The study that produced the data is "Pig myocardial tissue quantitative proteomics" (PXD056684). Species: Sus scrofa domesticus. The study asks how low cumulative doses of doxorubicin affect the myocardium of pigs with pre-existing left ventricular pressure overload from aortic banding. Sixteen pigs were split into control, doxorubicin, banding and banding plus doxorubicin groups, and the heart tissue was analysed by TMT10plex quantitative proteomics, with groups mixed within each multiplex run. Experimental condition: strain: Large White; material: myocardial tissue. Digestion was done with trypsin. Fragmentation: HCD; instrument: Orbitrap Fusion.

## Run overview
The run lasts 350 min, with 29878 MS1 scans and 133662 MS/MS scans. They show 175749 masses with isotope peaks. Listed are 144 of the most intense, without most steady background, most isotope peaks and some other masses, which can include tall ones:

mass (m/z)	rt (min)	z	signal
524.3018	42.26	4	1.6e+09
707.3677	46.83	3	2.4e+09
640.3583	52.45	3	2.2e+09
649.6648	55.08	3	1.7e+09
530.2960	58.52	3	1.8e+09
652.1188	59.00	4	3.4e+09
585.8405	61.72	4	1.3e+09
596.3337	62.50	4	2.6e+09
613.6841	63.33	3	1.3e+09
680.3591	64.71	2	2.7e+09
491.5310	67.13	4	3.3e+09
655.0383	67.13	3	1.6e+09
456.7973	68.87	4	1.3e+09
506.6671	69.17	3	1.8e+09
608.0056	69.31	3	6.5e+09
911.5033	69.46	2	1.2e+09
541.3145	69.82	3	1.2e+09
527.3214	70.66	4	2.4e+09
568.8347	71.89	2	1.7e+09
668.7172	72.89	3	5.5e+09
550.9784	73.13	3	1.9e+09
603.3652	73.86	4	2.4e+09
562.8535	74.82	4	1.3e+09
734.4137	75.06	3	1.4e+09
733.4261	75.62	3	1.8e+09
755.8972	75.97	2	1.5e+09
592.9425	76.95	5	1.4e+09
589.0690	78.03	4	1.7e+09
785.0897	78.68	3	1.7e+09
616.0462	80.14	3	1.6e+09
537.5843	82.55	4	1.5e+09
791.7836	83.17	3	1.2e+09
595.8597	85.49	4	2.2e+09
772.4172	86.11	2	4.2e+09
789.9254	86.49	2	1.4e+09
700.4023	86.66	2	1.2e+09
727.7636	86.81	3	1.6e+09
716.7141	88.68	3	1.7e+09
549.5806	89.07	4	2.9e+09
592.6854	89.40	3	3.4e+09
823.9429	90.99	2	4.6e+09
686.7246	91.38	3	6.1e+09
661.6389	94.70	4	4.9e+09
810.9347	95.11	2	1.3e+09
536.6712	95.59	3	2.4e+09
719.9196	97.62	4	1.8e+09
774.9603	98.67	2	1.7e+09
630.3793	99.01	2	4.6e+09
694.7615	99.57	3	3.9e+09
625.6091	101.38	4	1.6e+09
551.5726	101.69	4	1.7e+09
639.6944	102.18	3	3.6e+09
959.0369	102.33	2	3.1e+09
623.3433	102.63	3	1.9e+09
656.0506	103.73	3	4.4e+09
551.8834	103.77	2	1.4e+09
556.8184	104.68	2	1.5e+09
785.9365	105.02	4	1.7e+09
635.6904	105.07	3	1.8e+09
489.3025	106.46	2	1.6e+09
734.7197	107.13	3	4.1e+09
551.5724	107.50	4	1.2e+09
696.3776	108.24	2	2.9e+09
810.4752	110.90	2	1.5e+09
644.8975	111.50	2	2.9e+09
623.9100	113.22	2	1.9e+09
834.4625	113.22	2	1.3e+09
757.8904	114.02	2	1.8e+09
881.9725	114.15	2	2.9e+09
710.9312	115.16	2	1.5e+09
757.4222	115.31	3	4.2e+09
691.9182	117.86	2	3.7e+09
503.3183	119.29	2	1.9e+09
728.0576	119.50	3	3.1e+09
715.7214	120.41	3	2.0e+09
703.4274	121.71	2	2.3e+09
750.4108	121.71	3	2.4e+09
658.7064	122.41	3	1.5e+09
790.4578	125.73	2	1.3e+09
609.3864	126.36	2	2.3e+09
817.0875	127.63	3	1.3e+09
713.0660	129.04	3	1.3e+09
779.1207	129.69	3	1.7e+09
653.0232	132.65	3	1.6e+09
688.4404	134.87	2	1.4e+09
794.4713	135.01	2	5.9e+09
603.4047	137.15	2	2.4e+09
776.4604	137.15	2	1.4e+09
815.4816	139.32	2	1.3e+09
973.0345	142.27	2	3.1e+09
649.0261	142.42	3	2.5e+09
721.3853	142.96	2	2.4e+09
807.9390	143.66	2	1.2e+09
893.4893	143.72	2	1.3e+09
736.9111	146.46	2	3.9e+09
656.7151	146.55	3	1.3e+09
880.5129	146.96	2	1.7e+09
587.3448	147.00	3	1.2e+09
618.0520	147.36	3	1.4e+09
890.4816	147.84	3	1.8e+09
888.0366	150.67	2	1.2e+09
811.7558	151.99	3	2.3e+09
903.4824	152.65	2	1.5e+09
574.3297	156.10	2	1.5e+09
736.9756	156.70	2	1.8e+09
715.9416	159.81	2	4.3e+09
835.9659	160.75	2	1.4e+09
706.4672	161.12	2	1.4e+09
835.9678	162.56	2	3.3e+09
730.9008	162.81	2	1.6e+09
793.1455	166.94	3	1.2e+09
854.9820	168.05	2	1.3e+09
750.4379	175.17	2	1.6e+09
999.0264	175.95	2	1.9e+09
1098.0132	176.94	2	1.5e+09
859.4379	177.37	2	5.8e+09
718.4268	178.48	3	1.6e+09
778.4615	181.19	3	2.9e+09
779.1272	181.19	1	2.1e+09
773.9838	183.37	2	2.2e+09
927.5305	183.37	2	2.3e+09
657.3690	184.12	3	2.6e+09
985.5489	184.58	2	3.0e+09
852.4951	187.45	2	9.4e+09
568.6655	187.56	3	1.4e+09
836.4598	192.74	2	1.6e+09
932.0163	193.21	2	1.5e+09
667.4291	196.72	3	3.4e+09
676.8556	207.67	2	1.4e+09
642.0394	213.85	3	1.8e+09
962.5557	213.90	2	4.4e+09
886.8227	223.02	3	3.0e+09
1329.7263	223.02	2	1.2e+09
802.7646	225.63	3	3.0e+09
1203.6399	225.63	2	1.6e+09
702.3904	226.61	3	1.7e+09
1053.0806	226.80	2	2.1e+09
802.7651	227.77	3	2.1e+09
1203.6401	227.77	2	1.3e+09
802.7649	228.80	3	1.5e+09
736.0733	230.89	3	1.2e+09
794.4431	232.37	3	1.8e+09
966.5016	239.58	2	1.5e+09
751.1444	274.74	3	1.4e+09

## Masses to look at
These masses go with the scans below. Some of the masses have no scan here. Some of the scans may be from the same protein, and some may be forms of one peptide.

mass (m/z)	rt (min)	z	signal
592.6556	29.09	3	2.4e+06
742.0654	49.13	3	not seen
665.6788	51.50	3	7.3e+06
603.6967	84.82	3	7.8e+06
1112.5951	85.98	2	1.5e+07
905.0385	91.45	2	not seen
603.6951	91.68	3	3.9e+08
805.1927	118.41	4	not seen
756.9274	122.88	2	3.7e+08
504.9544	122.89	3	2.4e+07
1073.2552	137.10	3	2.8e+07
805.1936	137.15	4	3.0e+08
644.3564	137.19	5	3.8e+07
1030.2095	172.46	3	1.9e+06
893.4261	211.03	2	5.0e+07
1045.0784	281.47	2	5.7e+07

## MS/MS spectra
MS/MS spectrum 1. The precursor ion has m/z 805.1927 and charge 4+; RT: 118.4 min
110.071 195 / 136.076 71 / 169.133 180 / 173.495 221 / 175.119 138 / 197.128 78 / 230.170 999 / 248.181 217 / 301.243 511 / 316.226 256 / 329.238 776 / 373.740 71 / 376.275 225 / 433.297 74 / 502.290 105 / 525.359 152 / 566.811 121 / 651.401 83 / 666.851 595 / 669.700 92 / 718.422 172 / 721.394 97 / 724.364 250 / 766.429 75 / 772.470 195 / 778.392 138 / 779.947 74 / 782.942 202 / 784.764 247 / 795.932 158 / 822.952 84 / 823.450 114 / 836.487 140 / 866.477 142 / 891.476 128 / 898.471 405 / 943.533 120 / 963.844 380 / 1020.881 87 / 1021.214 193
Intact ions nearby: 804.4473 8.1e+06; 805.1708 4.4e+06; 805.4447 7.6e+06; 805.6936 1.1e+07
Call: (tmt)-VPVPEDK(tmt)YTALVDAEEQEDVK(tmt)R
Probability: 0.99
Marked peaks:
136.08,immonium Y
169.13,int. PV-CO
175.12,y1
197.13,int. PV
230.17,whole tag
301.24,a1
316.23,y3(2+)
329.24,b1
373.74,y4(2+)
502.29,y6(2+)
525.36,b3
566.81,y7(2+)
666.85,y9(2+)
724.36,y10(2+)
779.95,b10(2+)
784.76,y16(3+)
836.49,b11(2+)
866.48,b6
898.47,y19(3+)
943.53,b13(2+)
963.84,y21(3+)

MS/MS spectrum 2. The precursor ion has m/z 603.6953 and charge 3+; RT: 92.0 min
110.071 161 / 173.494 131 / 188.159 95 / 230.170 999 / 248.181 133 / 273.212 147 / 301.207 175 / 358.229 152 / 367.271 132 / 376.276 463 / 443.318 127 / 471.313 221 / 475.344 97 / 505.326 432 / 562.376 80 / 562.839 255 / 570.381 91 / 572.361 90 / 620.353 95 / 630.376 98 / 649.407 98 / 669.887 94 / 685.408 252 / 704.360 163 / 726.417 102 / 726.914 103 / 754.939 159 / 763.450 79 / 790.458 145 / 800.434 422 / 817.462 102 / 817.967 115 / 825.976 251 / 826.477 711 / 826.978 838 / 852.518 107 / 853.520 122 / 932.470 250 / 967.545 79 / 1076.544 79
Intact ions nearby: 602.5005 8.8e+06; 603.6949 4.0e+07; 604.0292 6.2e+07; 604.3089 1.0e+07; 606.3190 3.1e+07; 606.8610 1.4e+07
Call: (tmt)-AGLVDDFEK(tmt)K(tmt)
Probability: 0.99
Marked peaks:
230.17,whole tag
273.21,a1
301.21,b1
358.23,b2
367.27,y2(2+)
376.28,y1
443.32,a3
471.31,b3
505.33,y4(2+)
562.84,y5(2+)
570.38,b4
620.35,y6(2+)
669.89,y7(2+)
685.41,b5
754.94,y9(2+)
800.43,b6
1076.54,b8

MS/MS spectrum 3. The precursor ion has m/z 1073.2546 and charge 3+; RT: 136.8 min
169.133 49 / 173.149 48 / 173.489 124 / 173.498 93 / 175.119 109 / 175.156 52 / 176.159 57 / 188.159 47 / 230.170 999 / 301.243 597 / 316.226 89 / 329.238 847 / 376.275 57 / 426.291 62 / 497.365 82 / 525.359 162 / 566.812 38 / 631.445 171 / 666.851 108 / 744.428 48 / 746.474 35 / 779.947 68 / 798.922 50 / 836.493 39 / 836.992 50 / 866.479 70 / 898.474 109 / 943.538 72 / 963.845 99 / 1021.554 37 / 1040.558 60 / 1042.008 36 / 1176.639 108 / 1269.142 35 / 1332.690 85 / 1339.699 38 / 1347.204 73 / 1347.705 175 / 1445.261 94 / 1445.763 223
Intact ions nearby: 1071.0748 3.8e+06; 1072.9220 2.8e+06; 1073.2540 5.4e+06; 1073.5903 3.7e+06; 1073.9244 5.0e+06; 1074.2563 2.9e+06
The same neutral mass as scan 1, in a different charge state, but 18 min later. The peaks in common include scan 1's b11(2+), b13(2+), y1, y3(2+), y7(2+), y9(2+), y19(3+) and y21(3+).
Call: (tmt)-VPVPEDK(tmt)YTALVDAEEQEDVK(tmt)R
Probability: 0.99
Marked peaks:
175.12,y1
230.17,whole tag
301.24,a1
316.23,y3(2+)
329.24,b1
426.29,b2
497.37,a3
525.36,b3
566.81,y7(2+)
631.45,y3
666.85,y9(2+)
744.43,b9(2+)
746.47,y4
779.95,b10(2+)
836.49,b11(2+)
836.99,b11(2+) iso1
866.48,b6
898.47,y19(3+)
943.54,b13(2+)
963.85,y21(3+)
1176.64,y16(2+)
1332.69,y9
1347.20,y19(2+)
1347.71,y19(2+) iso1
1445.26,y21(2+)
1445.76,y21(2+) iso1

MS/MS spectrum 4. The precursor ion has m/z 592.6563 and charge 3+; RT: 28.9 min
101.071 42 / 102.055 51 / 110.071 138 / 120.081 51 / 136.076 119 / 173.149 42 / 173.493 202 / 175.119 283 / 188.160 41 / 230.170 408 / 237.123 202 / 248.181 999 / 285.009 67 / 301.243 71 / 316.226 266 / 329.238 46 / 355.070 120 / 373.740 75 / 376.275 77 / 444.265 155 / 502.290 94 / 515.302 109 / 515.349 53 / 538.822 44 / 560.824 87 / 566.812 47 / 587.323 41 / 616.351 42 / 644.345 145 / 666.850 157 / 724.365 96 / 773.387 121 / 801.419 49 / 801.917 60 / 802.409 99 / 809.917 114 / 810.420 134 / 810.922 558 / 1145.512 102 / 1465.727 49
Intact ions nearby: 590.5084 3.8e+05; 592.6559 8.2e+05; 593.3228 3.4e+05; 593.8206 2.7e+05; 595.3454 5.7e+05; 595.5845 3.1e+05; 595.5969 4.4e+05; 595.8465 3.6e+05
Against scan 1, this peptide measures about 1441.79 Da lighter. The peaks in common include scan 1's b1, y1, y3(2+), y4(2+), y6(2+), y7(2+), y9(2+) and y10(2+).
Call: (tmt)-VDAEEQEDVK(tmt)R
Probability: 0.99
Marked peaks:
101.07,immonium Q
102.06,immonium E
175.12,y1
230.17,whole tag
301.24,a1
316.23,y3(2+)
329.24,b1
373.74,y4(2+)
444.27,b2
502.29,y6(2+)
515.30,b3
515.35,y2-NH3
566.81,y7(2+)
616.35,a4
644.35,b4
666.85,y9(2+)
724.37,y10(2+)
773.39,b5
801.42,b10(2+)
801.92,b10(2+) iso1
1145.51,b8

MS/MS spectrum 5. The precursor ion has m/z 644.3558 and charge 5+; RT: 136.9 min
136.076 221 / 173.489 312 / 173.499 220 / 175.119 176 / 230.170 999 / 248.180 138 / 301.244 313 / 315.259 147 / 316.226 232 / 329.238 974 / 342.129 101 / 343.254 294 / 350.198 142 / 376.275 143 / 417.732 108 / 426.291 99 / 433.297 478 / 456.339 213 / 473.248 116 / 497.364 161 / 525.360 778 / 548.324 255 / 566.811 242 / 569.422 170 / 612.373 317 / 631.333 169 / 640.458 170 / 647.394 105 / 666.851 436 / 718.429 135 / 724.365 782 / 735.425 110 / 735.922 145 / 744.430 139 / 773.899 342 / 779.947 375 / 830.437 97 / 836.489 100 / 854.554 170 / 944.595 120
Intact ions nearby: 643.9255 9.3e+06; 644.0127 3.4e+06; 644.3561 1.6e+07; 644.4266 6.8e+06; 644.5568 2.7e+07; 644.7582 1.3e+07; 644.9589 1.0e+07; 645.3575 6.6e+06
The same neutral mass as scan 3, at another charge and at about the same time. The peaks in common include scan 3's b3, b9(2+), b10(2+), b11(2+), y1, y3(2+), y7(2+) and y9(2+).
Call: (tmt)-VPVPEDK(tmt)YTALVDAEEQEDVK(tmt)R
Probability: 0.99
Marked peaks:
136.08,immonium Y
175.12,y1
230.17,whole tag
301.24,a1
316.23,y3(2+)
329.24,b1
342.13,int. PED
426.29,b2
497.36,a3
525.36,b3
566.81,y7(2+)
612.37,b7(2+)
631.33,y8(2+)
666.85,y9(2+)
724.37,y10(2+)
735.43,b9-H2O(2+)
735.92,b9-NH3(2+)
744.43,b9(2+)
773.90,y11(2+)
779.95,b10(2+)
830.44,y12(2+)
836.49,b11(2+)

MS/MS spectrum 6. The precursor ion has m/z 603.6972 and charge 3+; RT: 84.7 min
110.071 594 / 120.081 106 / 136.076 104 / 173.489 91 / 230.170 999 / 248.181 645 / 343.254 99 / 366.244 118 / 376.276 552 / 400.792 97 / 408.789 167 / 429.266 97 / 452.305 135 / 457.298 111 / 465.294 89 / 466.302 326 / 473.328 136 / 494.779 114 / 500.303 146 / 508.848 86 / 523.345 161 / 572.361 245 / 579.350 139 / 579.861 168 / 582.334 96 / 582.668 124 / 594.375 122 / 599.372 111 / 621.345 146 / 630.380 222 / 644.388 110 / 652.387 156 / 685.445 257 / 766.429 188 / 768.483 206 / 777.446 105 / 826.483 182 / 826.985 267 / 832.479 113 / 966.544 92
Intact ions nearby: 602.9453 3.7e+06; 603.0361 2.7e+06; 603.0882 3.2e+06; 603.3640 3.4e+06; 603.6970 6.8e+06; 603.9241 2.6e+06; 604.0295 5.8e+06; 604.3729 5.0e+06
Call: (tmt)-K(tmt)AGLVDDFEK(tmt)
Probability: 0.20
Next best: (tmt)-LYDK(tmt)IDPEK(tmt) picked at isotope +1, 0.20; anything else, 0.60
Marked peaks, taking the likeliest candidate:
120.08,immonium F
230.17,whole tag
376.28,y1
579.35,b7(2+)
652.39,y3

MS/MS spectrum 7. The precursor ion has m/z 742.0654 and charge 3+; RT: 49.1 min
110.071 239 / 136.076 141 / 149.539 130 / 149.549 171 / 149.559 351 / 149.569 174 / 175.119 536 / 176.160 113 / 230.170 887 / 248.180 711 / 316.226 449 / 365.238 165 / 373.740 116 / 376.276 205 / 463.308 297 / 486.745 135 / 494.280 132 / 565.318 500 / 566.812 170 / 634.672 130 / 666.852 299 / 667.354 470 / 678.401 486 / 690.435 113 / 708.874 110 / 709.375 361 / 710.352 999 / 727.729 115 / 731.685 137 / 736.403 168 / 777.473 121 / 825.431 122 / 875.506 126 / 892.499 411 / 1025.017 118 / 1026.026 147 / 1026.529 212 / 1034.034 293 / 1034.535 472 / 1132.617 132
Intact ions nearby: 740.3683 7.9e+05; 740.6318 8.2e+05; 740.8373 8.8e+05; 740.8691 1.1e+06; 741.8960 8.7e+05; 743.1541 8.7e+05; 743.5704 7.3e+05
Against scan 4, this peptide measures about 448.23 Da heavier. The peaks in common include that scan's y1, y3(2+), y4(2+), y7(2+) and y9(2+). Moved by the same mass: scan 4's b1 to 777.47 (b5 here), b2 to 892.50 (b6 here).
Call: (tmt)-YTALVDAEEQEDVK(tmt)R
Probability: 0.99
Marked peaks:
136.08,immonium Y
175.12,y1
230.17,whole tag
316.23,y3(2+)
365.24,a1
373.74,y4(2+)
494.28,b2
565.32,b3
566.81,y7(2+)
666.85,y9(2+)
667.35,y9(2+) iso1
678.40,b4
777.47,b5
875.51,y5
892.50,b6
1132.62,y7

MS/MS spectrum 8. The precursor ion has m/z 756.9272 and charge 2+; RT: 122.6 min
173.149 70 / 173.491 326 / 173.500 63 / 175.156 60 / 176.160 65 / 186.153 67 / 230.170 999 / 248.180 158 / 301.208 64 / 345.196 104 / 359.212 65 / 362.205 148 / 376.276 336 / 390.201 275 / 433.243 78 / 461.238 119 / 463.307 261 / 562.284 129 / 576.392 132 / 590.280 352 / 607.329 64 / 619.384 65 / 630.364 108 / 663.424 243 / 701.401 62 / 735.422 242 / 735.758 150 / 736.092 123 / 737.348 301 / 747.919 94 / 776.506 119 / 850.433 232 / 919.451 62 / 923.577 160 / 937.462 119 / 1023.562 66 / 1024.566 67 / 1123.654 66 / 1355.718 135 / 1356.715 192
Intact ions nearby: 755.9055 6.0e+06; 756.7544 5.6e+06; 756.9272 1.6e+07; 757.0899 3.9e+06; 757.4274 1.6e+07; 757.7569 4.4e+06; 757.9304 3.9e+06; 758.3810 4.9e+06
Call: (tmt)-C(cam)AEFLSLSK(tmt)
Probability: 0.99
Marked peaks:
230.17,whole tag
362.21,a1
376.28,y1
390.20,b1
433.24,a2
461.24,b2
463.31,y2
562.28,a3
576.39,y3
590.28,b3
663.42,y4
737.35,b4
747.92,prec-H2O(2+)
776.51,y5
850.43,b5
919.45,b6-H2O
923.58,y6
937.46,b6
1123.65,y8

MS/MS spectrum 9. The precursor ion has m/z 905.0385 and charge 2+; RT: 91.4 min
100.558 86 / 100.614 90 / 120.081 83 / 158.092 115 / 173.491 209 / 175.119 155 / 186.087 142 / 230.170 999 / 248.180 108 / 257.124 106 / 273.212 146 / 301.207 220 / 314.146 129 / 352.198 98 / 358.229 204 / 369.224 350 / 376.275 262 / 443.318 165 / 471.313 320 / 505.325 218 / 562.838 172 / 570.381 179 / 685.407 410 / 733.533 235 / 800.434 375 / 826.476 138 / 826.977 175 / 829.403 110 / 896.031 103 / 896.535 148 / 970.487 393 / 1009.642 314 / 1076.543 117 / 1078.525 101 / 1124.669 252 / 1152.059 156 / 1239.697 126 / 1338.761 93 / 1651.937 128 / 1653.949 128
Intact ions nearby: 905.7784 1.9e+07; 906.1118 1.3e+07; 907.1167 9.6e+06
Same neutral mass as scan 2, in a different charge state. Shared peaks include scan 2's b2, b3, b4, b5, b6, b8, y1 and y5(2+).
Call: (tmt)-AGLVDDFEK(tmt)K(tmt)
Probability: 0.99
Marked peaks:
120.08,immonium F
230.17,whole tag
273.21,a1
301.21,b1
358.23,b2
376.28,y1
443.32,a3
471.31,b3
562.84,y5(2+)
570.38,b4
685.41,b5
733.53,y2
800.43,b6
896.03,prec-H2O(2+)
896.54,prec-H2O(2+) iso1
1009.64,y4
1076.54,b8
1124.67,y5
1239.70,y6
1338.76,y7

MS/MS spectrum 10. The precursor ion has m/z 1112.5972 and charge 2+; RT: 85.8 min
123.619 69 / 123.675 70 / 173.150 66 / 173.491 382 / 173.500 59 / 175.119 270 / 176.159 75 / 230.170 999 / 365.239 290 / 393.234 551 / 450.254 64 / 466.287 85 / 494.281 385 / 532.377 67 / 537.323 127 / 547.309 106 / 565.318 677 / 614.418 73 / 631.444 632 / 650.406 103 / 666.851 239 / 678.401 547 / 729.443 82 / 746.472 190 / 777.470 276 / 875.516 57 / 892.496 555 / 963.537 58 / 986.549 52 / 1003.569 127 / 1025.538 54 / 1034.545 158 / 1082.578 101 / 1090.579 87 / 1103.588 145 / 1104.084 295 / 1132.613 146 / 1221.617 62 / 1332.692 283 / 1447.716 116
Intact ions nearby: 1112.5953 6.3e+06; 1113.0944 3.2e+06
The same neutral mass as scan 7, at another charge, but 37 min later. Shared peaks include scan 7's b3, b4, b5, b6, y1, y5, y7 and y9(2+).
Call: (tmt)-YTALVDAEEQEDVK(tmt)R
Probability: 0.99
Marked peaks:
175.12,y1
230.17,whole tag
365.24,a1
393.23,b1
466.29,a2
494.28,b2
532.38,y2
537.32,a3
547.31,b3-H2O
565.32,b3
614.42,y3-NH3
631.44,y3
650.41,a4
666.85,y9(2+)
678.40,b4
729.44,y4-NH3
746.47,y4
777.47,b5
875.52,y5
892.50,b6
963.54,b7
986.55,y6-NH3
1003.57,y6
1025.54,b14(2+)
1103.59,prec-H2O(2+)
1104.08,prec-NH3(2+)
1132.61,y7
1221.62,b9
1332.69,y9
1447.72,y10

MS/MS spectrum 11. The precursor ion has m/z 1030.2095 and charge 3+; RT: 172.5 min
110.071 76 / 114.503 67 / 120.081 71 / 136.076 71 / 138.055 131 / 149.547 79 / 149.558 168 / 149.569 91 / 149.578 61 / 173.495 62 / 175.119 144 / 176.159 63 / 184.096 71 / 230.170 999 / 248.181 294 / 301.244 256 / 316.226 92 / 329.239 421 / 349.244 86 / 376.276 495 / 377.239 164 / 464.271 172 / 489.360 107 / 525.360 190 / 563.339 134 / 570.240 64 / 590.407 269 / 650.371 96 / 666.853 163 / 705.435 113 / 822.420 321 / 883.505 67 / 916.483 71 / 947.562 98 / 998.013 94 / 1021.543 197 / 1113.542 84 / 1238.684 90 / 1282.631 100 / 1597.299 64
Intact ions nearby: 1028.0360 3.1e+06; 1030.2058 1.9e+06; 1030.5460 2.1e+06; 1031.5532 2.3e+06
Call: (tmt)-VPVPEDK(succ)YTALVDAEEQEDVK(tmt)R
Probability: 0.35
Next best: anything else, 0.65
Marked peaks:
136.08,immonium Y
175.12,y1
230.17,whole tag
301.24,a1
316.23,y3(2+)
329.24,b1
525.36,b3
570.24,int. PEDK(succ)
666.85,y9(2+)
916.48,y14(2+)
998.01,y15(2+)
1282.63,y19(2+)

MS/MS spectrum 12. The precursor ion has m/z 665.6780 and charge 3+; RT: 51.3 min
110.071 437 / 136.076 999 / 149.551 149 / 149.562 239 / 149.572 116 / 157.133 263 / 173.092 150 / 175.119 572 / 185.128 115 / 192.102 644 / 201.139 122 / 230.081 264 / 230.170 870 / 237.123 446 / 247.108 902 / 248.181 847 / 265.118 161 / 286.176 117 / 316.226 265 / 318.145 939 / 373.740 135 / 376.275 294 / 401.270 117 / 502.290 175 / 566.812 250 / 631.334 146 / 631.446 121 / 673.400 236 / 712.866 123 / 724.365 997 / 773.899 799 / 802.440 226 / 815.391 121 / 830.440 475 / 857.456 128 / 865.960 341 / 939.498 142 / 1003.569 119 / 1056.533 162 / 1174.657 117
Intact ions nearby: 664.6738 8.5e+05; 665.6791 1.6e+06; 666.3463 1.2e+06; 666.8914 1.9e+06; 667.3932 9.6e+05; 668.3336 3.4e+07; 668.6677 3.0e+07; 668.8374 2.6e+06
Against scan 7, this peptide measures about 229.16 Da lighter. Recurring here: that scan's y1, y3(2+), y4(2+) and y7(2+). Moved by the same mass: that scan's b2 to 265.12.
Call: YTALVDAEEQEDVK(tmt)R
Probability: 0.99
Marked peaks:
136.08,immonium Y
157.13,int. AL-CO
173.09,int. TA
175.12,y1
185.13,int. AL
230.17,whole tag
237.12,a2
247.11,b2-H2O
265.12,b2
286.18,int. TAL
316.23,y3(2+)
318.15,b3-H2O
373.74,y4(2+)
502.29,y6(2+)
566.81,y7(2+)
631.33,y8(2+)
631.45,y3
724.37,y10(2+)
773.90,y11(2+)
830.44,y12(2+)
865.96,y13(2+)
1003.57,y6

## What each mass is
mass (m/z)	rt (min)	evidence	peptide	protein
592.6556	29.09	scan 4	(tmt)-VDAEEQEDVK(tmt)R	ATP5PD
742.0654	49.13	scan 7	(tmt)-YTALVDAEEQEDVK(tmt)R	ATP5PD
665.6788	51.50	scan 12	YTALVDAEEQEDVK(tmt)R	ATP5PD
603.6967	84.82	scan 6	(tmt)-K(tmt)AGLVDDFEK(tmt) (only a guess)	ATP5PD, if the peptide is right
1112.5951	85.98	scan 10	(tmt)-YTALVDAEEQEDVK(tmt)R	ATP5PD
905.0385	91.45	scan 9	(tmt)-AGLVDDFEK(tmt)K(tmt)	ATP5PD
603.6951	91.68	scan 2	(tmt)-AGLVDDFEK(tmt)K(tmt)	ATP5PD
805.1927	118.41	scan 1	(tmt)-VPVPEDK(tmt)YTALVDAEEQEDVK(tmt)R	ATP5PD
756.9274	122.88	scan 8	(tmt)-C(cam)AEFLSLSK(tmt)	ATP5PD
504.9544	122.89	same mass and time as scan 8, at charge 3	(tmt)-C(cam)AEFLSLSK(tmt)	ATP5PD
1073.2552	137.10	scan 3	(tmt)-VPVPEDK(tmt)YTALVDAEEQEDVK(tmt)R	ATP5PD
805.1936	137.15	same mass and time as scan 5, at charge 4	(tmt)-VPVPEDK(tmt)YTALVDAEEQEDVK(tmt)R	ATP5PD
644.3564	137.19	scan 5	(tmt)-VPVPEDK(tmt)YTALVDAEEQEDVK(tmt)R	ATP5PD
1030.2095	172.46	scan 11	(tmt)-VPVPEDK(succ)YTALVDAEEQEDVK(tmt)R (only a guess)	ATP5PD, if the peptide is right
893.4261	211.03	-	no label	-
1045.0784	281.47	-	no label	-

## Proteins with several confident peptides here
- Scans 1, 2, 3, 4, 5, 7, 8, 9, 10 and 12: 5 peptides of ATP synthase peripheral stalk subunit d, mitochondrial (ATP5PD, A0A8D0MU98). These scans cover residues 74-83 and 89-119 of its 171 residues. Scans 6 and 11 may belong here too.